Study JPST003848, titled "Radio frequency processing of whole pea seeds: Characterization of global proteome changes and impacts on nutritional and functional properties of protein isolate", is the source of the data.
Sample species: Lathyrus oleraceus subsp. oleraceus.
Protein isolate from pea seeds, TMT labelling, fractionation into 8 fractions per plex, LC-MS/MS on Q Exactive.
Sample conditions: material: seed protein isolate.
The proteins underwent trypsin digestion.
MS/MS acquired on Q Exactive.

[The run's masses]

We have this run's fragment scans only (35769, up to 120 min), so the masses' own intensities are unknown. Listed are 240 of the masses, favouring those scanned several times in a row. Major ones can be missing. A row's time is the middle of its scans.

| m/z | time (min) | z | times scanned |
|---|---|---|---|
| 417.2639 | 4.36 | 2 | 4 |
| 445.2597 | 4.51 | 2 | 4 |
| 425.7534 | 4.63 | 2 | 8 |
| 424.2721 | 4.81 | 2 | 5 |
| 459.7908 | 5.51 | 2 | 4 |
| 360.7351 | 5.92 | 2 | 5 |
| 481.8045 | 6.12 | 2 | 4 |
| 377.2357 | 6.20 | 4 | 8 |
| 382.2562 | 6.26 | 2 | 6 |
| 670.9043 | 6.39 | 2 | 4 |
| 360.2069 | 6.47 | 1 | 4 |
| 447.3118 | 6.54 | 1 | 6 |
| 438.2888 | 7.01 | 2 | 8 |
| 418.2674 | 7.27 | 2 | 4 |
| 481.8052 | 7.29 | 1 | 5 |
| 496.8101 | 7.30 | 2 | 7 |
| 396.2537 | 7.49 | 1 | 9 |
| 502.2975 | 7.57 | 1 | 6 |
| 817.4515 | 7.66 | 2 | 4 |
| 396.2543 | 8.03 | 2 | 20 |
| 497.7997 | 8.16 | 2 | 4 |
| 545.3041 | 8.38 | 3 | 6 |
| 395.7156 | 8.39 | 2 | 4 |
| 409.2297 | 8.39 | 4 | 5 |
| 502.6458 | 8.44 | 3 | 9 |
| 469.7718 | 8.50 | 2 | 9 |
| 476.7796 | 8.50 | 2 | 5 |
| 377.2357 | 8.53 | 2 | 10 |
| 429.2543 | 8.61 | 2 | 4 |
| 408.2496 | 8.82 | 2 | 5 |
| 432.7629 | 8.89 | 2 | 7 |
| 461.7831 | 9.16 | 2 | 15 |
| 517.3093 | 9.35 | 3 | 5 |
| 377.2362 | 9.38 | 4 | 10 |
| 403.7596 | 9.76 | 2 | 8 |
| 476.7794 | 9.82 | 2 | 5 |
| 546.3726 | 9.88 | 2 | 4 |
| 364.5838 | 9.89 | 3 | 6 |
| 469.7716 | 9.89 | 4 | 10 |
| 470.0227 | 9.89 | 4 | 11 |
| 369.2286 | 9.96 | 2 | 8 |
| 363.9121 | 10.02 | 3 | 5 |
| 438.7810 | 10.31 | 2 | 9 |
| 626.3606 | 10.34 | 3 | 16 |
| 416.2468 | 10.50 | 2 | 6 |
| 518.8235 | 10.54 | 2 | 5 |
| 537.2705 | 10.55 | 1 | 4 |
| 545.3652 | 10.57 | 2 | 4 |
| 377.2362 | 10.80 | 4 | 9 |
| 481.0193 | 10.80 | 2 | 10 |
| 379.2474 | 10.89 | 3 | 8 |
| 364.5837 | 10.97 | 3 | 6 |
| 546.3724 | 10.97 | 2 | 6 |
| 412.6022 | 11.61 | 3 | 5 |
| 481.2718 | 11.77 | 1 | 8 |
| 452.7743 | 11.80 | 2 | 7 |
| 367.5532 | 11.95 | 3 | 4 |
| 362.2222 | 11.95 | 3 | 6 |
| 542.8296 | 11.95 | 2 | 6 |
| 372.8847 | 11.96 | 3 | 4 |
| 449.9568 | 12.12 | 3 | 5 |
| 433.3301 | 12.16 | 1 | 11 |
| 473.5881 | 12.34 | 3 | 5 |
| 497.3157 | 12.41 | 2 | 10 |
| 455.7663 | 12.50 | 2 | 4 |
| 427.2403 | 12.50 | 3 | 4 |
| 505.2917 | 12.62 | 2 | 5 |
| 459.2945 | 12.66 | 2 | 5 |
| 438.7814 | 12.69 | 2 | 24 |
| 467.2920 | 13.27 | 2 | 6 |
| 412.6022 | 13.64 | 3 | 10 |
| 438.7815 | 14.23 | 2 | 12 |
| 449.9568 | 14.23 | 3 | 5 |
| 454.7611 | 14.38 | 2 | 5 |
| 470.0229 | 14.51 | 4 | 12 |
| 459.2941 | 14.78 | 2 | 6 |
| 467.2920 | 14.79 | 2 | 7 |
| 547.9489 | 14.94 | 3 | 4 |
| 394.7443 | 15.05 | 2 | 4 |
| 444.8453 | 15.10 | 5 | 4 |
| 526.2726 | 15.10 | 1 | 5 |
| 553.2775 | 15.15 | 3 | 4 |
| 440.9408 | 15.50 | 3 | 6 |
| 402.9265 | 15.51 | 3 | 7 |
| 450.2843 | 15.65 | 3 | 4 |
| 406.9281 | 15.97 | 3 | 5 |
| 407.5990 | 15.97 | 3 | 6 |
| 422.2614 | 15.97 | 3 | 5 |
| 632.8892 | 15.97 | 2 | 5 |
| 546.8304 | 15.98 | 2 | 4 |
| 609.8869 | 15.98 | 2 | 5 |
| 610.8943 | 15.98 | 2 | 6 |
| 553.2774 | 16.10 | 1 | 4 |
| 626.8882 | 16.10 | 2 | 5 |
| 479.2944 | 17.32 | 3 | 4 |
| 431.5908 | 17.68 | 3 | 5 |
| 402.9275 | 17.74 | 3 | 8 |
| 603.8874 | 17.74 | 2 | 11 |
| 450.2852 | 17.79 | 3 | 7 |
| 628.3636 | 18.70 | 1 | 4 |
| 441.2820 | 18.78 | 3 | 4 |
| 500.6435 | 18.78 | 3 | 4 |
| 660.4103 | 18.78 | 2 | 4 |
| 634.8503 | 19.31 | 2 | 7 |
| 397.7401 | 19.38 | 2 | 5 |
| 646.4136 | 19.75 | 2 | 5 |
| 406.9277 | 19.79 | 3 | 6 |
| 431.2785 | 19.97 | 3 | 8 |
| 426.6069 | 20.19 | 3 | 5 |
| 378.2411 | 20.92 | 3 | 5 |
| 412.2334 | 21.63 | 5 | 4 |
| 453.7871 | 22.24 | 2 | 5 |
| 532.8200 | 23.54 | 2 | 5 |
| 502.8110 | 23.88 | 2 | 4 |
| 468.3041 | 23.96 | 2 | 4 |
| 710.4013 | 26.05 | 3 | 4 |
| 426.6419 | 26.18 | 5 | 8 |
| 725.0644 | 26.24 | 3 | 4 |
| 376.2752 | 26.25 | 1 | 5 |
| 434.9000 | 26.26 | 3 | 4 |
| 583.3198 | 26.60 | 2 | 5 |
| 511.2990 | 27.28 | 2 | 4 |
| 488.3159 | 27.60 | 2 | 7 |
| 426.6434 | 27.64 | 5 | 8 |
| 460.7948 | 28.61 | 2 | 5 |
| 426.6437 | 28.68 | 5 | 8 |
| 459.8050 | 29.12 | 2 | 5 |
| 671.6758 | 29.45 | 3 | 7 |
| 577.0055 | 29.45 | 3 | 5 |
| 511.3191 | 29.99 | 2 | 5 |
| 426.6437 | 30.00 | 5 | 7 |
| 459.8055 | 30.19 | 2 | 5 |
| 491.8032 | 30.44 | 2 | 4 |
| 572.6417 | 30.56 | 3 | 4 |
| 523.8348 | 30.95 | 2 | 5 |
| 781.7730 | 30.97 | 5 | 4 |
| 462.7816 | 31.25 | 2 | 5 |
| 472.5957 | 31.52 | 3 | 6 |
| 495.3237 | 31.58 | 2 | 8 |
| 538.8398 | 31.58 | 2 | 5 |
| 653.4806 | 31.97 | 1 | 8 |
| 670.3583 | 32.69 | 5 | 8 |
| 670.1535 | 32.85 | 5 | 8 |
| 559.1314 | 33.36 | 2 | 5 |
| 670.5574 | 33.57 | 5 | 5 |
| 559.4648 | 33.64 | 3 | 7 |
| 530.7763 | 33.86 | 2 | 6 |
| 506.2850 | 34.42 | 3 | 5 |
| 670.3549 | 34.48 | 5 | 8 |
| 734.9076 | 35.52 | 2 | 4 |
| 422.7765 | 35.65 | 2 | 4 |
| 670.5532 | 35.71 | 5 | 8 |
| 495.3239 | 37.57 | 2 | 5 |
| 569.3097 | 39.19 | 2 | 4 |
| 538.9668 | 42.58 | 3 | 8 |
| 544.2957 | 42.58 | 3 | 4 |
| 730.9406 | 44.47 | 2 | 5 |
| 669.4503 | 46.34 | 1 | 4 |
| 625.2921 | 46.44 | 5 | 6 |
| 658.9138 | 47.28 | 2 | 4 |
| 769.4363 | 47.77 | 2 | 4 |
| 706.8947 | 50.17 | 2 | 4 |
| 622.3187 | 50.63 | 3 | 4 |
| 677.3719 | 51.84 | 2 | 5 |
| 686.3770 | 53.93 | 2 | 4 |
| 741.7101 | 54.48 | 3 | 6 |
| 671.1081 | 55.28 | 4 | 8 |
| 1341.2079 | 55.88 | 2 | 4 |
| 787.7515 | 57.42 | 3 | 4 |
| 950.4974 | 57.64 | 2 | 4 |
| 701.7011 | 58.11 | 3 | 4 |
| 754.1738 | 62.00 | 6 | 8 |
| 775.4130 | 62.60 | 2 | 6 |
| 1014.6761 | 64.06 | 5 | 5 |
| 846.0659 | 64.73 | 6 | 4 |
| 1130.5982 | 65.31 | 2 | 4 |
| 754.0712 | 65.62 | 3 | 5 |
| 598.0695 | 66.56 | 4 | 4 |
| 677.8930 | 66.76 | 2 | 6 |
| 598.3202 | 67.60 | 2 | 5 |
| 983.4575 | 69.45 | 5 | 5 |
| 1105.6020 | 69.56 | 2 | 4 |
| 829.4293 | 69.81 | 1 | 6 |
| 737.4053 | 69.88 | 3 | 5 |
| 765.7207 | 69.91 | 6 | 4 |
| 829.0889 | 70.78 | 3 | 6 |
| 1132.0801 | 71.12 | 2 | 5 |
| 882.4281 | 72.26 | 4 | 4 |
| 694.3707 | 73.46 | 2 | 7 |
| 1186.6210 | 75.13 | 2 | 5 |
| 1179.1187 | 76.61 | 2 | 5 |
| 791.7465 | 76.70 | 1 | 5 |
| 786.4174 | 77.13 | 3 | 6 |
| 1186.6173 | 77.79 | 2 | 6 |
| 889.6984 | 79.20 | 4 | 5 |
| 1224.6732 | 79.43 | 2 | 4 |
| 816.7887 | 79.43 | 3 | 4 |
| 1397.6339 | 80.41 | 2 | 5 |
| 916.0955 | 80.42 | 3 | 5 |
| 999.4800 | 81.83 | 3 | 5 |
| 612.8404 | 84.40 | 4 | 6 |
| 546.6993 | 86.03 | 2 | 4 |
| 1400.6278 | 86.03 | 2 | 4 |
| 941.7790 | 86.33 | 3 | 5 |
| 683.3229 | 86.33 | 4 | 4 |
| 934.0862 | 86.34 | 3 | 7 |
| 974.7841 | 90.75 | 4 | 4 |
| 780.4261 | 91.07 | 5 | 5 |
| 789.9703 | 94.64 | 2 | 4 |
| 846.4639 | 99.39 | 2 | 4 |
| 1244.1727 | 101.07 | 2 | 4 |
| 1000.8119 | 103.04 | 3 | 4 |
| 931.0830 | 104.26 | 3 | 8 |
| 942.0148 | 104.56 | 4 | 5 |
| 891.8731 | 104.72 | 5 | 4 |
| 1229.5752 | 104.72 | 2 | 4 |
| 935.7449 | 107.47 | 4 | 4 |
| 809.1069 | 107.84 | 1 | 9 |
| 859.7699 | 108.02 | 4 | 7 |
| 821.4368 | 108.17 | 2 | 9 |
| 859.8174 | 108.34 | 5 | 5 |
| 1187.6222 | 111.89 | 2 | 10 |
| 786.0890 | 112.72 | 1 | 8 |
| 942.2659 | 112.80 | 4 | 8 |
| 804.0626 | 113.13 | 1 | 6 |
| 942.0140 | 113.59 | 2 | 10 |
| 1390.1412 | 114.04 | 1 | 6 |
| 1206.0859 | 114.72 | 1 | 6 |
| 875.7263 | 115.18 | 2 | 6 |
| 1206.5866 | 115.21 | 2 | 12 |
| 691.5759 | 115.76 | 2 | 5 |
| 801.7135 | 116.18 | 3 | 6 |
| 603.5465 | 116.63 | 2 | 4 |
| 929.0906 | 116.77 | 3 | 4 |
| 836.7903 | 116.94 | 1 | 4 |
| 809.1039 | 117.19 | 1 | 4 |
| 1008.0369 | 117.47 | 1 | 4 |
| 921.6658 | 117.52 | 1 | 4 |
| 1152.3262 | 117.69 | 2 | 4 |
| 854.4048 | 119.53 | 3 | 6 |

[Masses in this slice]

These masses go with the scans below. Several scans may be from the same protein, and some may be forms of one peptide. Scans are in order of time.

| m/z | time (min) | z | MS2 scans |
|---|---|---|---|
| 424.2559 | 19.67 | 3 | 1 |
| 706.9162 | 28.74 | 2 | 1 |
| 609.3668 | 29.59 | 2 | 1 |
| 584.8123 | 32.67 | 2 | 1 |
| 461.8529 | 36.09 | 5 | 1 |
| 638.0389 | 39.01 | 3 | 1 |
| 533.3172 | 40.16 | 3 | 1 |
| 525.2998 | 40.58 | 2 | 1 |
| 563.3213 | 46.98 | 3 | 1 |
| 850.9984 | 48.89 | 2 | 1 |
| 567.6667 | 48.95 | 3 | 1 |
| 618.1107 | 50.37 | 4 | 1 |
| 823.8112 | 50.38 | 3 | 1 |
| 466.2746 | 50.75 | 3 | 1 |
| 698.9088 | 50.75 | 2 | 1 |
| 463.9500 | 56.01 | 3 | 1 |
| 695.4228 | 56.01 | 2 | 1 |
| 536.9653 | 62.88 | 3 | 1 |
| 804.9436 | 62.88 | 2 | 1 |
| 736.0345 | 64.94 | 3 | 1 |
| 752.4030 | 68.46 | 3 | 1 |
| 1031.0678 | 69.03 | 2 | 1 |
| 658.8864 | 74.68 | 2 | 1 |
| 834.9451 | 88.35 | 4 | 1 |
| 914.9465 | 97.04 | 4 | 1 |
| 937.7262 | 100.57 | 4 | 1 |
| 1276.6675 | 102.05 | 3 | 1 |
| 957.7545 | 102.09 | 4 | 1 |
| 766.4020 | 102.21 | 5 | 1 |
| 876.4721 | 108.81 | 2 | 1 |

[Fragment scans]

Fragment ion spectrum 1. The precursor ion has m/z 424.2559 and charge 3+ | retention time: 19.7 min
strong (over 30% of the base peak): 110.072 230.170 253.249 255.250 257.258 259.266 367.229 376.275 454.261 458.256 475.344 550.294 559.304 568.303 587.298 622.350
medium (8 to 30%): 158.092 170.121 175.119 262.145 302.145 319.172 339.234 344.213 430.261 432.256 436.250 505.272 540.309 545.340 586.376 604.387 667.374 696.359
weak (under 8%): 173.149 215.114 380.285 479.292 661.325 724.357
Call: [TMT6plex]-HSNVEVK[TMT6plex]
Confidence in the match: almost certain
Annotation: 376.28 -> y(1), 475.34 -> y(2), 604.39 -> y(3), 367.23 -> b(1), 454.26 -> b(2), 568.30 -> b(3), 667.37 -> b(4), 586.38 -> y(3)-H2O, 436.25 -> b(2)-H2O, 550.29 -> b(3)-H2O, 339.23 -> a(1), 540.31 -> a(3), 110.07 -> H immonium, 230.17 -> intact tag
Another precursor seems to contribute: [TMT6plex]-NNEHLLSGR [z=3] - 175.12 -> y(1), 319.17 -> y(3), 432.26 -> y(4), 458.26 -> b(2), 545.34 -> y(5), 587.30 -> b(3), 724.36 -> b(4)

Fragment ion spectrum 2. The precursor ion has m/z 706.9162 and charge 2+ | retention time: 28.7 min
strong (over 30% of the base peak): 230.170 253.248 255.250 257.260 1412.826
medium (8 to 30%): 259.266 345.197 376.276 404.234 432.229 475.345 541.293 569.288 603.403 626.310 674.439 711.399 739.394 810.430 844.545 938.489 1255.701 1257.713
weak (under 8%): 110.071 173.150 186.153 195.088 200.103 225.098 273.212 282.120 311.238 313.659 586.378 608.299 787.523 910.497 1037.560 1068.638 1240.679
Call: [TMT6plex]-DSHGIAQVK[TMT6plex]
Confidence in the match: almost certain
Annotation: 376.28 -> y(1), 475.35 -> y(2), 603.40 -> y(3), 674.44 -> y(4), 787.52 -> y(5), 844.55 -> y(6), 1068.64 -> y(8), 345.20 -> b(1), 432.23 -> b(2), 569.29 -> b(3), 626.31 -> b(4), 313.66 -> b(4)^2, 739.39 -> b(5), 810.43 -> b(6), 938.49 -> b(7), 1037.56 -> b(8), 586.38 -> y(3)-NH3, 608.30 -> b(4)-H2O, 404.23 -> a(2), 541.29 -> a(3), 711.40 -> a(5), 910.50 -> a(7), 1412.83 -> precursor, 282.12 -> int(SHG), 110.07 -> H immonium, 230.17 -> intact tag

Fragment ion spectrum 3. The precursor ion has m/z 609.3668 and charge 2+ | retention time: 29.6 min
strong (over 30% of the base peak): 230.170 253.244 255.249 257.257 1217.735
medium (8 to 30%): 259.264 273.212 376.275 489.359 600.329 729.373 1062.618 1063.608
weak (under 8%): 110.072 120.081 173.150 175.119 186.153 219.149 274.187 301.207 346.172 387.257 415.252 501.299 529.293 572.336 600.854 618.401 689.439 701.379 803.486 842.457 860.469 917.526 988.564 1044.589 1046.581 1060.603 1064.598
Call: [TMT6plex]-ANNAELK[TMT6plex]
Confidence in the match: almost certain
Annotation: 376.28 -> y(1), 489.36 -> y(2), 618.40 -> y(3), 689.44 -> y(4), 803.49 -> y(5), 917.53 -> y(6), 301.21 -> b(1), 415.25 -> b(2), 529.29 -> b(3), 600.33 -> b(4), 729.37 -> b(5), 842.46 -> b(6), 273.21 -> a(1), 387.26 -> a(2), 501.30 -> a(3), 572.34 -> a(4), 701.38 -> a(5), 600.85 -> precursor-NH3^2, 230.17 -> intact tag

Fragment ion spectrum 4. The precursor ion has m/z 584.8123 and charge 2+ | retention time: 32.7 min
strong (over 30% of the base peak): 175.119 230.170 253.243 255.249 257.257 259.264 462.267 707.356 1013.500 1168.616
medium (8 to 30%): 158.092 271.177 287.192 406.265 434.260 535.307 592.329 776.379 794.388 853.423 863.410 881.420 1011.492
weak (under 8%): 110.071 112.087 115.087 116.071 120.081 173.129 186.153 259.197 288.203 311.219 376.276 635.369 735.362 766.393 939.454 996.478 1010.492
Call: [TMT6plex]-GFTGDSSIR
Confidence in the match: almost certain
Annotation: 175.12 -> y(1), 288.20 -> y(2), 462.27 -> y(4), 735.36 -> y(7), 287.19 -> b(1), 434.26 -> b(2), 535.31 -> b(3), 592.33 -> b(4), 707.36 -> b(5), 794.39 -> b(6), 881.42 -> b(7), 158.09 -> y(1)-NH3, 271.18 -> y(2)-NH3, 776.38 -> b(6)-H2O, 863.41 -> b(7)-H2O, 259.20 -> a(1), 406.27 -> a(2), 766.39 -> a(6), 853.42 -> a(7), 1168.62 -> precursor, 112.09 -> R-NH3 immonium, 120.08 -> F immonium, 230.17 -> intact tag

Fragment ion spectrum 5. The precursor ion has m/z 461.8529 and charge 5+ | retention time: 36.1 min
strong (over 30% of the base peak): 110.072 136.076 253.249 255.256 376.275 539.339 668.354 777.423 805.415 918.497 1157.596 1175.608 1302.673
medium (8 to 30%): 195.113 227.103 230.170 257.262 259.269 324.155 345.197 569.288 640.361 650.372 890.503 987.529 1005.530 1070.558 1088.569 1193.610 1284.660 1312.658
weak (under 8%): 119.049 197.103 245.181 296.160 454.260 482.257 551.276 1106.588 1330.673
Call: [TMT6plex]-DHSVHLSTSHLPPEYK[TMT6plex]
Confidence in the match: almost certain
Annotation: 376.28 -> y(1), 539.34 -> y(2), 345.20 -> b(1), 482.26 -> b(2), 569.29 -> b(3), 668.35 -> b(4), 805.42 -> b(5), 918.50 -> b(6), 1005.53 -> b(7), 1106.59 -> b(8), 1193.61 -> b(9), 1330.67 -> b(10), 650.37 -> y(3)-H2O, 551.28 -> b(3)-H2O, 987.53 -> b(7)-H2O, 1088.57 -> b(8)-H2O, 1175.61 -> b(9)-H2O, 1312.66 -> b(10)-H2O, 454.26 -> a(2), 640.36 -> a(4), 777.42 -> a(5), 890.50 -> a(6), 1302.67 -> a(10), 195.11 -> int(PP), 227.10 -> int(PE), 324.16 -> int(PPE), 110.07 -> H immonium, 136.08 -> Y immonium, 230.17 -> intact tag

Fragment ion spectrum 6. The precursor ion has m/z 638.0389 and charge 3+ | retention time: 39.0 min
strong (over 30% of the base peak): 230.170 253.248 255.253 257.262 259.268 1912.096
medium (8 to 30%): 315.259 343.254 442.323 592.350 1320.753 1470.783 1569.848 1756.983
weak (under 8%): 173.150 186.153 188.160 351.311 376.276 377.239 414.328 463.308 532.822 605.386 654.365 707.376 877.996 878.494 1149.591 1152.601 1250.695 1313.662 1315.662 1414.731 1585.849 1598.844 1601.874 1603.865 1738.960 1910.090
Call: [TMT6plex]-IVYGGEK[TMT6plex]DESK[TMT6plex]
Confidence in the match: almost certain
Annotation: 376.28 -> y(1), 463.31 -> y(2), 592.35 -> y(3), 707.38 -> y(4), 532.82 -> y(5)^2, 1250.70 -> y(7), 654.37 -> y(8)^2, 1470.78 -> y(9), 1569.85 -> y(10), 343.25 -> b(1), 442.32 -> b(2), 605.39 -> b(3), 1320.75 -> b(8), 315.26 -> a(1), 414.33 -> a(2), 1912.10 -> precursor, 230.17 -> intact tag

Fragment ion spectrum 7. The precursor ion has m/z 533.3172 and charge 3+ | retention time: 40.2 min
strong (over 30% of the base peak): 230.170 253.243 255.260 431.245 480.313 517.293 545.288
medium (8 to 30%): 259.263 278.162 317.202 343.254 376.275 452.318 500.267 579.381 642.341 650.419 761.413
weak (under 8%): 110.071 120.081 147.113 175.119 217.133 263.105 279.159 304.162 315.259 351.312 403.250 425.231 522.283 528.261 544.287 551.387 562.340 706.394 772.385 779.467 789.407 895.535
Call: [TMT6plex]-LHVAEIGSGEK[TMT6plex]
Confidence in the match: almost certain
Annotation: 376.28 -> y(1), 562.34 -> y(3), 706.39 -> y(5), 343.25 -> b(1), 480.31 -> b(2), 579.38 -> b(3), 650.42 -> b(4), 779.47 -> b(5), 315.26 -> a(1), 452.32 -> a(2), 551.39 -> a(3), 110.07 -> H immonium, 230.17 -> intact tag

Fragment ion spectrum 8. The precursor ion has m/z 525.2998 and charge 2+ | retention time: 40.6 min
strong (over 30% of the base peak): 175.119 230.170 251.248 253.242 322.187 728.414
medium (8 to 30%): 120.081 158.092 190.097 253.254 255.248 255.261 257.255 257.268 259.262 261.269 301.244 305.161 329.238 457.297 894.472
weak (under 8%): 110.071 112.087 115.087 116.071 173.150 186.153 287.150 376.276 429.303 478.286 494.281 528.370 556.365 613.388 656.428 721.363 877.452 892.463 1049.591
Call: [TMT6plex]-VQVGDFR
Confidence in the match: almost certain
Annotation: 175.12 -> y(1), 322.19 -> y(2), 721.36 -> y(6), 329.24 -> b(1), 457.30 -> b(2), 556.37 -> b(3), 613.39 -> b(4), 728.41 -> b(5), 158.09 -> y(1)-NH3, 305.16 -> y(2)-NH3, 301.24 -> a(1), 429.30 -> a(2), 528.37 -> a(3), 1049.59 -> precursor, 112.09 -> R-NH3 immonium, 120.08 -> F immonium, 230.17 -> intact tag

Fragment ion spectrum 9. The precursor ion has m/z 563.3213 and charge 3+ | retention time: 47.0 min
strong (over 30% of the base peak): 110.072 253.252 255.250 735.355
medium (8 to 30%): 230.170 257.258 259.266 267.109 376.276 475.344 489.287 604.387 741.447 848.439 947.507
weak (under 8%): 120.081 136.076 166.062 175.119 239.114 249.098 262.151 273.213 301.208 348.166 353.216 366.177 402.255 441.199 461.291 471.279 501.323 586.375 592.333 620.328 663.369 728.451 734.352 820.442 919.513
Call: [TMT6plex]-ATSMDLVHEVK[TMT6plex]
Confidence in the match: almost certain
Annotation: 376.28 -> y(1), 475.34 -> y(2), 604.39 -> y(3), 741.45 -> y(4), 301.21 -> b(1), 402.26 -> b(2), 489.29 -> b(3), 620.33 -> b(4), 735.36 -> b(5), 848.44 -> b(6), 947.51 -> b(7), 586.38 -> y(3)-H2O, 471.28 -> b(3)-H2O, 273.21 -> a(1), 461.29 -> a(3), 592.33 -> a(4), 820.44 -> a(6), 919.51 -> a(7), 239.11 -> int(HE-CO), 249.10 -> int(HE-H2O), 267.11 -> int(HE), 348.17 -> int(VHE-H2O), 366.18 -> int(VHE), 110.07 -> H immonium, 230.17 -> intact tag

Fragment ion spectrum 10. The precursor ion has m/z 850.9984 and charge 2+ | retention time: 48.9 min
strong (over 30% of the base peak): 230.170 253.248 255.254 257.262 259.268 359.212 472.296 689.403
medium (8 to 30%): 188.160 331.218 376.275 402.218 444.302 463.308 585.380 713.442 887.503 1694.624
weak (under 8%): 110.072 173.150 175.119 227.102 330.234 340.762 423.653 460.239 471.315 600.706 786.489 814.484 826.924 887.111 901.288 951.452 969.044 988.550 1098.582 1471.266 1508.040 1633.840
Call: [TMT6plex]-EILQTPTPESK[TMT6plex]
Confidence in the match: almost certain
Annotation: 376.28 -> y(1), 463.31 -> y(2), 689.40 -> y(4), 887.50 -> y(6), 988.55 -> y(7), 359.21 -> b(1), 472.30 -> b(2), 585.38 -> b(3), 713.44 -> b(4), 814.48 -> b(5), 331.22 -> a(1), 444.30 -> a(2), 786.49 -> a(5), 230.17 -> intact tag

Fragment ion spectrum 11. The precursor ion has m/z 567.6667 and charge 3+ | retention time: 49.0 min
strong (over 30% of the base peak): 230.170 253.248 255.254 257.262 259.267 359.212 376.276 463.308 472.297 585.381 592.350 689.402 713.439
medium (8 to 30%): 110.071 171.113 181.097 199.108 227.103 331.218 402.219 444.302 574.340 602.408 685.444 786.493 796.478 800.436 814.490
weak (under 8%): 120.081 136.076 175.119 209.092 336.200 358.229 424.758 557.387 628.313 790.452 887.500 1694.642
The same neutral mass as scan 10, in a different charge state and at about the same time. Recurring here: that scan's b(2), b(3), b(4), b(5), y(1), y(2), y(4) and y(6).
Call: [TMT6plex]-EILQTPTPESK[TMT6plex]
Confidence in the match: almost certain
Annotation: 376.28 -> y(1), 463.31 -> y(2), 592.35 -> y(3), 689.40 -> y(4), 790.45 -> y(5), 887.50 -> y(6), 359.21 -> b(1), 472.30 -> b(2), 585.38 -> b(3), 713.44 -> b(4), 814.49 -> b(5), 574.34 -> y(3)-H2O, 336.20 -> y(4)-H2O^2, 796.48 -> b(5)-H2O, 331.22 -> a(1), 444.30 -> a(2), 557.39 -> a(3), 685.44 -> a(4), 786.49 -> a(5), 171.11 -> int(TP-CO), 181.10 -> int(TP-H2O), 199.11 -> int(TP), 209.09 -> int(PE-H2O), 227.10 -> int(PE), 230.17 -> intact tag

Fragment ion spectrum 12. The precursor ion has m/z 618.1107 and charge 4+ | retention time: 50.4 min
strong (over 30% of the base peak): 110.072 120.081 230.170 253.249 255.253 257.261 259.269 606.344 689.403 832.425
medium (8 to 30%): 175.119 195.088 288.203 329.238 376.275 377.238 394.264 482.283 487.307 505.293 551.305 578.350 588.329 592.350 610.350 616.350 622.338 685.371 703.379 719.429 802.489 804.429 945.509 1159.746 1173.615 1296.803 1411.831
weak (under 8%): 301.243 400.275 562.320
Call: [TMT6plex]-VASESELLDHK[TMT6plex]LPSEK[TMT6plex]
Confidence in the match: almost certain
Annotation: 376.28 -> y(1), 592.35 -> y(3), 689.40 -> y(4), 802.49 -> y(5), 1159.75 -> y(6), 1296.80 -> y(7), 1411.83 -> y(8), 329.24 -> b(1), 400.28 -> b(2), 487.31 -> b(3), 616.35 -> b(4), 703.38 -> b(5), 832.43 -> b(6), 945.51 -> b(7), 1173.62 -> b(9), 685.37 -> b(5)-H2O, 301.24 -> a(1), 804.43 -> a(6), 610.35 -> int(DHK[TMT6plex]), 110.07 -> H immonium, 230.17 -> intact tag

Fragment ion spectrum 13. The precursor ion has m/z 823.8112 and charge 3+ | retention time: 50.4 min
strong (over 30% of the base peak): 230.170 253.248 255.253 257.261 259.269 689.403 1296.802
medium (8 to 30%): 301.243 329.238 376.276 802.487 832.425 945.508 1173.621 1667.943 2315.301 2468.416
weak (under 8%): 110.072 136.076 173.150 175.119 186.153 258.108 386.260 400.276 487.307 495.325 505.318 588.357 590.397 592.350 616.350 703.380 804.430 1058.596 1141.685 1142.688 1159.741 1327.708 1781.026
The same neutral mass as scan 12, in a different charge state and at about the same time. Shared peaks include scan 12's b(7), b(9), y(1), y(3), y(4), y(5), y(6) and y(7).
Call: [TMT6plex]-VASESELLDHK[TMT6plex]LPSEK[TMT6plex]
Confidence in the match: almost certain
Annotation: 376.28 -> y(1), 505.32 -> y(2), 592.35 -> y(3), 689.40 -> y(4), 802.49 -> y(5), 1159.74 -> y(6), 1296.80 -> y(7), 329.24 -> b(1), 400.28 -> b(2), 487.31 -> b(3), 616.35 -> b(4), 703.38 -> b(5), 832.43 -> b(6), 945.51 -> b(7), 1058.60 -> b(8), 1173.62 -> b(9), 1667.94 -> b(11), 1781.03 -> b(12), 301.24 -> a(1), 588.36 -> a(4), 804.43 -> a(6), 110.07 -> H immonium, 230.17 -> intact tag

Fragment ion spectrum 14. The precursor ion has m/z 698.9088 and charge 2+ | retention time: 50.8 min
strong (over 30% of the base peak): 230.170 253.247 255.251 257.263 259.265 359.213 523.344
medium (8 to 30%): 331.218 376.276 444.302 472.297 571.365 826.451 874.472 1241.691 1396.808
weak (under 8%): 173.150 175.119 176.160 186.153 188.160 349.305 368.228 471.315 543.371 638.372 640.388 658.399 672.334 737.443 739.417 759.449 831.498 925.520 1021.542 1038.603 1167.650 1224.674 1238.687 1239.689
Call: [TMT6plex]-EIVSTDFK[TMT6plex]
Confidence in the match: almost certain
Annotation: 376.28 -> y(1), 523.34 -> y(2), 638.37 -> y(3), 739.42 -> y(4), 826.45 -> y(5), 925.52 -> y(6), 1038.60 -> y(7), 359.21 -> b(1), 472.30 -> b(2), 571.37 -> b(3), 658.40 -> b(4), 759.45 -> b(5), 874.47 -> b(6), 1021.54 -> b(7), 640.39 -> b(4)-H2O, 331.22 -> a(1), 444.30 -> a(2), 543.37 -> a(3), 1396.81 -> precursor, 230.17 -> intact tag

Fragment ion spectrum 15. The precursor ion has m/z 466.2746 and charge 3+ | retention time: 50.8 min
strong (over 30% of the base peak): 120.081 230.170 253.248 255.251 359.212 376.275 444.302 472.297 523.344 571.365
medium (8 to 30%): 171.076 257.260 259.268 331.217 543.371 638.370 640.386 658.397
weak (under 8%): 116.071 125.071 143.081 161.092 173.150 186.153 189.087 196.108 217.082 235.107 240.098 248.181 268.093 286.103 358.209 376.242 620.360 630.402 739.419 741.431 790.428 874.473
Same neutral mass as scan 14, at another charge and at about the same time. Recurring here: scan 14's b(2), b(3), b(4), b(6), y(1), y(2), y(3) and y(4).
Call: [TMT6plex]-EIVSTDFK[TMT6plex]
Confidence in the match: almost certain
Annotation: 376.28 -> y(1), 523.34 -> y(2), 638.37 -> y(3), 739.42 -> y(4), 359.21 -> b(1), 472.30 -> b(2), 571.37 -> b(3), 658.40 -> b(4), 874.47 -> b(6), 620.36 -> y(3)-H2O, 640.39 -> b(4)-H2O, 741.43 -> b(5)-H2O, 331.22 -> a(1), 444.30 -> a(2), 543.37 -> a(3), 630.40 -> a(4), 161.09 -> int(ST-CO), 171.08 -> int(ST-H2O), 189.09 -> int(ST), 217.08 -> int(TD), 120.08 -> F immonium, 230.17 -> intact tag

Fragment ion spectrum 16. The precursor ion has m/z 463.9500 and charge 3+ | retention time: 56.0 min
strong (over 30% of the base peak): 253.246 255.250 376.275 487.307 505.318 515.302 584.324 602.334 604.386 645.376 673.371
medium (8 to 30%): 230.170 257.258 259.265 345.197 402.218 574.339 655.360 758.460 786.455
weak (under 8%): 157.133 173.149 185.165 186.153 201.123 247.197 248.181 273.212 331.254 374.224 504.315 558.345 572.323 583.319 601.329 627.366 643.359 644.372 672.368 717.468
Call: [TMT6plex]-DGLSALVEK[TMT6plex]
Confidence in the match: almost certain
Annotation: 376.28 -> y(1), 505.32 -> y(2), 604.39 -> y(3), 717.47 -> y(4), 345.20 -> b(1), 402.22 -> b(2), 515.30 -> b(3), 602.33 -> b(4), 673.37 -> b(5), 786.46 -> b(6), 584.32 -> b(4)-H2O, 655.36 -> b(5)-H2O, 374.22 -> a(2), 487.31 -> a(3), 574.34 -> a(4), 645.38 -> a(5), 758.46 -> a(6), 201.12 -> int(LS), 230.17 -> intact tag

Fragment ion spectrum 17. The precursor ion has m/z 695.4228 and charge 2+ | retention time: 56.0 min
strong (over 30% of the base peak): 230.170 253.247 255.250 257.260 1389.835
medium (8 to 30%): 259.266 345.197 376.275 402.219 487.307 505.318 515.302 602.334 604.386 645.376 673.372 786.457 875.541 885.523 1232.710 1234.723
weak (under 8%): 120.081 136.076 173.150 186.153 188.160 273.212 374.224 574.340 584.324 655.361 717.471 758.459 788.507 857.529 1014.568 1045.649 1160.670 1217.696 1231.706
Same neutral mass as scan 16, in a different charge state and at about the same time. The peaks in common include scan 16's b(3), b(4), b(5), b(6), y(1), y(2), y(3) and y(4).
Call: [TMT6plex]-DGLSALVEK[TMT6plex]
Confidence in the match: almost certain
Annotation: 376.28 -> y(1), 505.32 -> y(2), 604.39 -> y(3), 717.47 -> y(4), 788.51 -> y(5), 875.54 -> y(6), 1045.65 -> y(8), 345.20 -> b(1), 402.22 -> b(2), 515.30 -> b(3), 602.33 -> b(4), 673.37 -> b(5), 786.46 -> b(6), 885.52 -> b(7), 1014.57 -> b(8), 857.53 -> y(6)-H2O, 584.32 -> b(4)-H2O, 655.36 -> b(5)-H2O, 374.22 -> a(2), 487.31 -> a(3), 574.34 -> a(4), 645.38 -> a(5), 758.46 -> a(6), 1389.84 -> precursor, 230.17 -> intact tag

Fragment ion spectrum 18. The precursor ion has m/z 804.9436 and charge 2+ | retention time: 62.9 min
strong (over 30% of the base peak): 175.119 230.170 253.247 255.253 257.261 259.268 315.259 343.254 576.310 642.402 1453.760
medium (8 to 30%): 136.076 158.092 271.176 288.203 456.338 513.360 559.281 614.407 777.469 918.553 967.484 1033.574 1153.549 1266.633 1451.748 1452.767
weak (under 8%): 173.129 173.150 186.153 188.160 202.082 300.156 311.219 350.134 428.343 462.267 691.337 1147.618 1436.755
Call: [TMT6plex]-LLGEYLDNSSIR
Confidence in the match: almost certain
Annotation: 175.12 -> y(1), 288.20 -> y(2), 462.27 -> y(4), 576.31 -> y(5), 691.34 -> y(6), 967.48 -> y(8), 1153.55 -> y(10), 1266.63 -> y(11), 343.25 -> b(1), 456.34 -> b(2), 513.36 -> b(3), 642.40 -> b(4), 918.55 -> b(6), 1033.57 -> b(7), 1147.62 -> b(8), 158.09 -> y(1)-NH3, 271.18 -> y(2)-NH3, 559.28 -> y(5)-NH3, 315.26 -> a(1), 428.34 -> a(2), 614.41 -> a(4), 202.08 -> int(NS), 300.16 -> int(LGE), 350.13 -> int(GEY), 136.08 -> Y immonium, 230.17 -> intact tag

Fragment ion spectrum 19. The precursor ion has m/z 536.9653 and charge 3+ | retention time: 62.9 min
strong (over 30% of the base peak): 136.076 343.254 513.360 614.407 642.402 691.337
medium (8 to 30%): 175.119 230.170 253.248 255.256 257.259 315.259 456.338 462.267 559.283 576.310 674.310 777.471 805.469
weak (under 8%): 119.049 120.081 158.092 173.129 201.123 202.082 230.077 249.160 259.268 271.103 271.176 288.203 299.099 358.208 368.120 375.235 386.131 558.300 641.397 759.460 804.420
The same neutral mass as scan 18, in a different charge state and at about the same time. Shared peaks include that scan's b(2), b(3), b(4), y(1), y(2), y(4), y(5) and y(6).
Call: [TMT6plex]-LLGEYLDNSSIR
Confidence in the match: almost certain
Annotation: 175.12 -> y(1), 288.20 -> y(2), 375.24 -> y(3), 462.27 -> y(4), 576.31 -> y(5), 691.34 -> y(6), 804.42 -> y(7), 343.25 -> b(1), 456.34 -> b(2), 513.36 -> b(3), 642.40 -> b(4), 805.47 -> b(5), 158.09 -> y(1)-NH3, 271.18 -> y(2)-NH3, 358.21 -> y(3)-NH3, 558.30 -> y(5)-H2O, 559.28 -> y(5)-NH3, 674.31 -> y(6)-NH3, 315.26 -> a(1), 614.41 -> a(4), 777.47 -> a(5), 173.13 -> int(SI-CO), 201.12 -> int(SI), 202.08 -> int(NS), 230.08 -> int(DN), 136.08 -> Y immonium, 230.17 -> intact tag

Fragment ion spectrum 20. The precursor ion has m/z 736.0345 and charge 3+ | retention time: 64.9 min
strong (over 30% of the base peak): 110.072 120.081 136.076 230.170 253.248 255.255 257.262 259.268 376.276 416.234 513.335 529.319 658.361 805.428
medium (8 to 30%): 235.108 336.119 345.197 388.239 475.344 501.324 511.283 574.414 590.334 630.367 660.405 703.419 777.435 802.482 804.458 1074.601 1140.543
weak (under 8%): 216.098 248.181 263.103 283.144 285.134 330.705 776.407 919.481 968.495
Call: [TMT6plex]-DAIEFYGDFDGSFHK[TMT6plex]
Confidence in the match: almost certain
Annotation: 376.28 -> y(1), 513.34 -> y(2), 660.41 -> y(3), 330.71 -> y(3)^2, 804.46 -> y(5), 919.48 -> y(6), 345.20 -> b(1), 416.23 -> b(2), 529.32 -> b(3), 658.36 -> b(4), 805.43 -> b(5), 968.50 -> b(6), 1140.54 -> b(8), 388.24 -> a(2), 501.32 -> a(3), 630.37 -> a(4), 777.44 -> a(5), 235.11 -> int(SF), 263.10 -> int(DF), 285.13 -> int(FH), 336.12 -> int(YGD), 110.07 -> H immonium, 120.08 -> F immonium, 136.08 -> Y immonium, 230.17 -> intact tag

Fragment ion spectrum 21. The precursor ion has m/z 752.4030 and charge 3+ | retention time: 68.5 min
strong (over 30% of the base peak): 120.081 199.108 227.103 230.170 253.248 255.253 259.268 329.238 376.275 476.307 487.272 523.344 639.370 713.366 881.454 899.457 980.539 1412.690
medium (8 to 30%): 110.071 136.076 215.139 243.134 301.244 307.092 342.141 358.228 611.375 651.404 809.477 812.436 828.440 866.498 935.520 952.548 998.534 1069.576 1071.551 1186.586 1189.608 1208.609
Call: [TMT6plex]-QEPEVSVATDAFTQFK[TMT6plex]
Confidence in the match: almost certain
Annotation: 376.28 -> y(1), 523.34 -> y(2), 651.40 -> y(3), 358.23 -> b(1), 487.27 -> b(2), 713.37 -> b(4), 812.44 -> b(5), 998.53 -> b(7), 1069.58 -> b(8), 952.55 -> y(6)-H2O, 881.45 -> b(6)-H2O, 120.08 -> F immonium, 230.17 -> intact tag

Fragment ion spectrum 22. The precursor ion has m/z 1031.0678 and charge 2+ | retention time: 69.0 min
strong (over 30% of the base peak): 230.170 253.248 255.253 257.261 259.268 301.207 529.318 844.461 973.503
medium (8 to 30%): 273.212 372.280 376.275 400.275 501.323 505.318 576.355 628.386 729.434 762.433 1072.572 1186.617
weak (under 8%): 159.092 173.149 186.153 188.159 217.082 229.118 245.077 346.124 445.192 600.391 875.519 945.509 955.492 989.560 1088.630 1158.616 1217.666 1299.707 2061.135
Call: [TMT6plex]-AVEVTDEVNLWAEK[TMT6plex]
Confidence in the match: almost certain
Annotation: 376.28 -> y(1), 505.32 -> y(2), 576.36 -> y(3), 762.43 -> y(4), 875.52 -> y(5), 989.56 -> y(6), 1088.63 -> y(7), 1217.67 -> y(8), 301.21 -> b(1), 400.28 -> b(2), 529.32 -> b(3), 628.39 -> b(4), 729.43 -> b(5), 844.46 -> b(6), 973.50 -> b(7), 1072.57 -> b(8), 1186.62 -> b(9), 1299.71 -> b(10), 955.49 -> b(7)-H2O, 273.21 -> a(1), 372.28 -> a(2), 501.32 -> a(3), 600.39 -> a(4), 945.51 -> a(7), 1158.62 -> a(9), 2061.14 -> precursor, 217.08 -> int(TD), 229.12 -> int(VE), 245.08 -> int(DE), 346.12 -> int(TDE), 445.19 -> int(EVTD), 159.09 -> W immonium, 230.17 -> intact tag

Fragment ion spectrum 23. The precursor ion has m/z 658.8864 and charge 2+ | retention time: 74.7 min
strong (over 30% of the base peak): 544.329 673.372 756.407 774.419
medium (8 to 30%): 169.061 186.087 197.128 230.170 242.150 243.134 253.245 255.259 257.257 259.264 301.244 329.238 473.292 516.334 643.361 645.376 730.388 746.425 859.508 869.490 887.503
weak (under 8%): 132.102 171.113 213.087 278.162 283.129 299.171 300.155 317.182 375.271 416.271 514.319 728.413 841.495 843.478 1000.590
Call: [TMT6plex]-VSGAETILGQI
Confidence in the match: almost certain
Annotation: 132.10 -> y(1), 317.18 -> y(3), 329.24 -> b(1), 416.27 -> b(2), 473.29 -> b(3), 544.33 -> b(4), 673.37 -> b(5), 774.42 -> b(6), 887.50 -> b(7), 1000.59 -> b(8), 242.15 -> y(2)-H2O, 243.13 -> y(2)-NH3, 299.17 -> y(3)-H2O, 300.16 -> y(3)-NH3, 756.41 -> b(6)-H2O, 869.49 -> b(7)-H2O, 301.24 -> a(1), 516.33 -> a(4), 645.38 -> a(5), 746.43 -> a(6), 859.51 -> a(7), 171.11 -> int(LG), 186.09 -> int(GQ), 230.17 -> intact tag

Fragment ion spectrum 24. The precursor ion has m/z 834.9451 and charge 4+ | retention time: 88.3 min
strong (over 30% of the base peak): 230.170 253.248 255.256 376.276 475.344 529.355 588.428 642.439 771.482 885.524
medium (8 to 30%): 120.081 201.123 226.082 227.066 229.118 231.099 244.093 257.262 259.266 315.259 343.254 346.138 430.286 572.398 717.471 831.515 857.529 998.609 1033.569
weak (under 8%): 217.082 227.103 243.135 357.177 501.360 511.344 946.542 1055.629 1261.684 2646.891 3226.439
Call: [TMT6plex]-ISVIENIGATEDQFDTIDLSDNEIVK[TMT6plex]
Confidence in the match: almost certain
Annotation: 376.28 -> y(1), 475.34 -> y(2), 588.43 -> y(3), 717.47 -> y(4), 831.52 -> y(5), 946.54 -> y(6), 1033.57 -> y(7), 1261.68 -> y(9), 343.25 -> b(1), 430.29 -> b(2), 529.36 -> b(3), 642.44 -> b(4), 771.48 -> b(5), 885.52 -> b(6), 998.61 -> b(7), 1055.63 -> b(8), 511.34 -> b(3)-H2O, 315.26 -> a(1), 501.36 -> a(3), 857.53 -> a(6), 201.12 -> int(LS), 217.08 -> int(DT), 226.08 -> int(EN-H2O), 229.12 -> int(ID), 231.10 -> int(TE), 243.14 -> int(IE), 244.09 -> int(EN), 357.18 -> int(IEN), 120.08 -> F immonium, 230.17 -> intact tag

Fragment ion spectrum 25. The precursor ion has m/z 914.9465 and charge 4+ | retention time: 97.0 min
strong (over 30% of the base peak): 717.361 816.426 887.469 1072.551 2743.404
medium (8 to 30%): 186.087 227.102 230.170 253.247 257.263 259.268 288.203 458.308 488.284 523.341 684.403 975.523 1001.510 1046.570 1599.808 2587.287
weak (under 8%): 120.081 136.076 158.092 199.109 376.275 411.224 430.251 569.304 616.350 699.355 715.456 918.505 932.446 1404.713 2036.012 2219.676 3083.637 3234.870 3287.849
Call: [+229.1629]-AEATDVANAVLDGTDC[+45.9877]VMLSGETAAGAYPELAVR with an M+1 precursor
Confidence in the match: highly likely
Annotation: 458.31 -> y(4), 684.40 -> y(6), 918.51 -> y(8), 975.52 -> y(9), 1046.57 -> y(10), 1404.71 -> y(14), 430.25 -> b(2), 717.36 -> b(5), 816.43 -> b(6), 887.47 -> b(7), 1001.51 -> b(8), 1072.55 -> b(9), 158.09 -> y(1)-NH3, 699.36 -> b(5)-H2O, 186.09 -> int(AN), 199.11 -> int(PE-CO), 227.10 -> int(PE), 411.22 -> int(PELA), 136.08 -> Y immonium, 230.17 -> intact tag

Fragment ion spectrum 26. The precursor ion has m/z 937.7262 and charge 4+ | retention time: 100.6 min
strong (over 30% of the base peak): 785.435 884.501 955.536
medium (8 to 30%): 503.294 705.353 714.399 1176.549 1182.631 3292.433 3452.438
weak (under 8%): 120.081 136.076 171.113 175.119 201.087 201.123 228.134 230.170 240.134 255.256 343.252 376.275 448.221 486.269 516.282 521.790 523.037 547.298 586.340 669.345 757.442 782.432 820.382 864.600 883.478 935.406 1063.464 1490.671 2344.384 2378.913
Call: [TMT6plex]-LQDAGAVASSAAAEIYGLNILAQDIQDDSDNITR
Confidence in the match: highly likely
Annotation: 175.12 -> y(1), 503.29 -> y(4), 705.35 -> y(6), 820.38 -> y(7), 935.41 -> y(8), 1063.46 -> y(9), 1176.55 -> y(10), 1490.67 -> y(13), 343.25 -> b(1), 586.34 -> b(3), 714.40 -> b(5), 785.44 -> b(6), 884.50 -> b(7), 955.54 -> b(8), 486.27 -> y(4)-NH3, 1182.63 -> b(11)-H2O, 757.44 -> a(6), 171.11 -> int(AV), 201.09 -> int(AE), 228.13 -> int(LN), 448.22 -> int(YGLN), 136.08 -> Y immonium, 230.17 -> intact tag

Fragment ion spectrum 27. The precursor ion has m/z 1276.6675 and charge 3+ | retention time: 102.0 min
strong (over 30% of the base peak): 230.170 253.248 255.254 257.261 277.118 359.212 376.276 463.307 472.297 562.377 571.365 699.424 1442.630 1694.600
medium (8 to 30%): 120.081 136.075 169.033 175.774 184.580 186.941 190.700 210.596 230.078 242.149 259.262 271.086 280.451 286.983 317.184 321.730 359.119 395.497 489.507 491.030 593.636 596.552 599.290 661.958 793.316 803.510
Call: [TMT6plex]-EIVQSTTNDEETLFEALYLNDELQQLVSK[TMT6plex]
Confidence in the match: highly likely
Annotation: 376.28 -> y(1), 463.31 -> y(2), 562.38 -> y(3), 359.21 -> b(1), 472.30 -> b(2), 571.37 -> b(3), 699.42 -> b(4), 230.08 -> int(ND), 242.15 -> int(LQ), 277.12 -> int(FE), 359.12 -> int(NDE), 120.08 -> F immonium, 136.08 -> Y immonium, 230.17 -> intact tag

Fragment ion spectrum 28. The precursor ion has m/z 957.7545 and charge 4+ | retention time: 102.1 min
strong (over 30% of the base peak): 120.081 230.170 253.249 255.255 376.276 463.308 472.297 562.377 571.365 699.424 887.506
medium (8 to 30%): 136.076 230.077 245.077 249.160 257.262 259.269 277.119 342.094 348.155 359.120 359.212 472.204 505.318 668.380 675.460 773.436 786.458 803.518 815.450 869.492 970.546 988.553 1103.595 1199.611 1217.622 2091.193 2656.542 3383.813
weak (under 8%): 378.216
The same neutral mass as scan 27, in a different charge state and at about the same time. Recurring here: that scan's b(1), b(2), b(3), b(4), y(1), y(2) and y(3).
Call: [TMT6plex]-EIVQSTTNDEETLFEALYLNDELQQLVSK[TMT6plex]
Confidence in the match: highly likely
Annotation: 376.28 -> y(1), 463.31 -> y(2), 562.38 -> y(3), 675.46 -> y(4), 803.52 -> y(5), 359.21 -> b(1), 472.30 -> b(2), 571.37 -> b(3), 699.42 -> b(4), 786.46 -> b(5), 887.51 -> b(6), 988.55 -> b(7), 1217.62 -> b(9), 869.49 -> b(6)-H2O, 970.55 -> b(7)-H2O, 1199.61 -> b(9)-H2O, 230.08 -> int(ND), 245.08 -> int(DE), 277.12 -> int(FE), 348.16 -> int(FEA), 359.12 -> int(NDE), 472.20 -> int(LNDE), 120.08 -> F immonium, 136.08 -> Y immonium, 230.17 -> intact tag

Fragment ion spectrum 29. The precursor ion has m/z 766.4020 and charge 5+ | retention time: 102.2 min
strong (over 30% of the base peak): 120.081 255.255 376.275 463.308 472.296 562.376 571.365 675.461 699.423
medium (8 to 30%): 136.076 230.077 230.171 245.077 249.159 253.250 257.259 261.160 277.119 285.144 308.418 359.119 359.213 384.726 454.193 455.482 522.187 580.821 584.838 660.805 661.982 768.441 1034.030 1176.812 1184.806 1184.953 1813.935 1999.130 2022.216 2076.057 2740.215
The same neutral mass as scan 27, at another charge and at about the same time. Recurring here: that scan's b(1), b(2), b(3), b(4), y(1), y(2) and y(3).
Call: [TMT6plex]-EIVQSTTNDEETLFEALYLNDELQQLVSK[TMT6plex]
Confidence in the match: highly likely
Annotation: 376.28 -> y(1), 463.31 -> y(2), 562.38 -> y(3), 675.46 -> y(4), 359.21 -> b(1), 472.30 -> b(2), 571.37 -> b(3), 699.42 -> b(4), 768.44 -> b(5)-H2O, 230.08 -> int(ND), 245.08 -> int(DE), 261.16 -> int(LF), 277.12 -> int(FE), 359.12 -> int(NDE), 120.08 -> F immonium, 136.08 -> Y immonium, 230.17 -> intact tag

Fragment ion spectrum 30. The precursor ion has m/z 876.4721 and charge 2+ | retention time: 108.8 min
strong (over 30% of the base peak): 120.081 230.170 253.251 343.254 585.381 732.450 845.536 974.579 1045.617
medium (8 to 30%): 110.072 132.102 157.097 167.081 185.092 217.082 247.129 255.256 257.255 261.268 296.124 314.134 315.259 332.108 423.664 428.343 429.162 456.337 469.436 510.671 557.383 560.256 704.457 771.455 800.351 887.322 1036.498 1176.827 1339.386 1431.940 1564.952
Call: [TMT6plex]-IIEFLEAFPSEDL
Confidence in the match: almost certain
Annotation: 132.10 -> y(1), 247.13 -> y(2), 560.26 -> y(5), 343.25 -> b(1), 456.34 -> b(2), 585.38 -> b(3), 732.45 -> b(4), 845.54 -> b(5), 974.58 -> b(6), 1045.62 -> b(7), 315.26 -> a(1), 428.34 -> a(2), 557.38 -> a(3), 704.46 -> a(4), 157.10 -> int(PS-CO), 167.08 -> int(PS-H2O), 185.09 -> int(PS), 217.08 -> int(SE), 296.12 -> int(PSE-H2O), 314.13 -> int(PSE), 332.11 -> int(SED), 429.16 -> int(PSED), 120.08 -> F immonium, 230.17 -> intact tag

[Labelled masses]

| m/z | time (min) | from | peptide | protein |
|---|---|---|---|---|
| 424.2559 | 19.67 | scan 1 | [TMT6plex]-HSNVEVK[TMT6plex] | AB hydrolase-1 domain-containing protein (A0A9D4X193) |
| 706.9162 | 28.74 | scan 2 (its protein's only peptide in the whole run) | [TMT6plex]-DSHGIAQVK[TMT6plex] | RPS13 (rests on one peptide) |
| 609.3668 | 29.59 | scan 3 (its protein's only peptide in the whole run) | [TMT6plex]-ANNAELK[TMT6plex] | ubiquitinyl hydrolase 1 (A0A9D4W417) (rests on one peptide) |
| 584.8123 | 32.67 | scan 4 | [TMT6plex]-GFTGDSSIR | Aldehyde dehydrogenase (A0A9D5AFH7) |
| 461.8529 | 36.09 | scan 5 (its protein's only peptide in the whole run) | [TMT6plex]-DHSVHLSTSHLPPEYK[TMT6plex] | DUF985 domain-containing protein (A0A9D4X603) (rests on one peptide) |
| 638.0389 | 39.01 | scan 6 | [TMT6plex]-IVYGGEK[TMT6plex]DESK[TMT6plex] | Aldehyde dehydrogenase (A0A9D5AFH7) |
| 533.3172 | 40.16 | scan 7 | [TMT6plex]-LHVAEIGSGEK[TMT6plex] | AB hydrolase-1 domain-containing protein (A0A9D4X193) |
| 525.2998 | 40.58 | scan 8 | [TMT6plex]-VQVGDFR | Serpin domain-containing protein (A0A9D4WMC9) |
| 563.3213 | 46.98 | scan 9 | [TMT6plex]-ATSMDLVHEVK[TMT6plex] | AB hydrolase-1 domain-containing protein (A0A9D4X193) |
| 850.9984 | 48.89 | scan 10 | [TMT6plex]-EILQTPTPESK[TMT6plex] | TOM1-like protein 2 (A0A9D5B1P8) |
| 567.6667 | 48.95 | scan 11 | [TMT6plex]-EILQTPTPESK[TMT6plex] | TOM1-like protein 2 (A0A9D5B1P8) |
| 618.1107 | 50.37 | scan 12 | [TMT6plex]-VASESELLDHK[TMT6plex]LPSEK[TMT6plex] | Serpin domain-containing protein (A0A9D4WMC9) |
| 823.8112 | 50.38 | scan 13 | [TMT6plex]-VASESELLDHK[TMT6plex]LPSEK[TMT6plex] | Serpin domain-containing protein (A0A9D4WMC9) |
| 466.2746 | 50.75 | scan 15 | [TMT6plex]-EIVSTDFK[TMT6plex] | Serpin domain-containing protein (A0A9D4WMC9) |
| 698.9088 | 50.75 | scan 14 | [TMT6plex]-EIVSTDFK[TMT6plex] | Serpin domain-containing protein (A0A9D4WMC9) |
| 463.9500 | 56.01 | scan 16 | [TMT6plex]-DGLSALVEK[TMT6plex] | Serpin domain-containing protein (A0A9D4WMC9) |
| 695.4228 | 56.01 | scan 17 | [TMT6plex]-DGLSALVEK[TMT6plex] | Serpin domain-containing protein (A0A9D4WMC9) |
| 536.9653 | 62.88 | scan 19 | [TMT6plex]-LLGEYLDNSSIR | Aldehyde dehydrogenase (A0A9D5AFH7) |
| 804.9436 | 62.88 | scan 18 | [TMT6plex]-LLGEYLDNSSIR | Aldehyde dehydrogenase (A0A9D5AFH7) |
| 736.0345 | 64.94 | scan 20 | [TMT6plex]-DAIEFYGDFDGSFHK[TMT6plex] | prx |
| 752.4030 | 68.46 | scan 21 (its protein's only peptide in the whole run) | [TMT6plex]-QEPEVSVATDAFTQFK[TMT6plex] | Universal stress protein (A0A9D4XHF0) (rests on one peptide) |
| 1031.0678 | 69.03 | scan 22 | [TMT6plex]-AVEVTDEVNLWAEK[TMT6plex] | Serpin domain-containing protein (A0A9D4WMC9) |
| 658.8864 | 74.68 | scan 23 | [TMT6plex]-VSGAETILGQI | prx |
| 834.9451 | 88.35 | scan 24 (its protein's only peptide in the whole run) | [TMT6plex]-ISVIENIGATEDQFDTIDLSDNEIVK[TMT6plex] | U2A'/phosphoprotein 32 family A C-terminal domain-containing protein (A0A9D5BEG5) (rests on one peptide) |
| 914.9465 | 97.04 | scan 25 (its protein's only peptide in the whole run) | [+229.1629]-AEATDVANAVLDGTDC[+45.9877]VMLSGETAAGAYPELAVR with an M+1 precursor | Pyruvate kinase (A0A9D4VQ02) (rests on one peptide) |
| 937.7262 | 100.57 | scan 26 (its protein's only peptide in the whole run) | [TMT6plex]-LQDAGAVASSAAAEIYGLNILAQDIQDDSDNITR | Arogenate dehydratase (A0A9D4VVI0) (rests on one peptide) |
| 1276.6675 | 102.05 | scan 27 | [TMT6plex]-EIVQSTTNDEETLFEALYLNDELQQLVSK[TMT6plex] | TOM1-like protein 2 (A0A9D5B1P8) |
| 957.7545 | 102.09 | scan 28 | [TMT6plex]-EIVQSTTNDEETLFEALYLNDELQQLVSK[TMT6plex] | TOM1-like protein 2 (A0A9D5B1P8) |
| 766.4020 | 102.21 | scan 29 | [TMT6plex]-EIVQSTTNDEETLFEALYLNDELQQLVSK[TMT6plex] | TOM1-like protein 2 (A0A9D5B1P8) |
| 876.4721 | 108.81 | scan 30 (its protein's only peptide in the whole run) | [TMT6plex]-IIEFLEAFPSEDL | Dual specificity protein phosphatase 4 (A0A9D5ABG6) (rests on one peptide) |

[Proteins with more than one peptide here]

- Scans 1, 7 and 9: 3 peptides of AB hydrolase-1 domain-containing protein (KIW84_057505, A0A9D4X193). These scans cover residues 6-12, 16-26 and 75-85 of its 313 residues.
- Scans 4, 6, 18 and 19: 3 peptides of Aldehyde dehydrogenase (KIW84_052623, A0A9D5AFH7). These scans cover residues 157-168, 312-322 and 441-449 of its 480 residues.
- Scans 8, 12, 13, 14, 15, 16, 17 and 22: 5 peptides of Serpin domain-containing protein (KIW84_051541, A0A9D4WMC9). These scans cover residues 113-120, 132-145 and 246-277 of its 390 residues.
- Scans 10, 11, 27, 28 and 29: 2 peptides of TOM1-like protein 2 (KIW84_032041, A0A9D5B1P8). These scans cover residues 30-40 and 278-306 of its 401 residues.
- Scans 20 and 23: 2 peptides of Glutaredoxin-dependent peroxiredoxin (prx, Q6KBB1). These scans cover residues 132-146 and 189-199 of its 199 residues.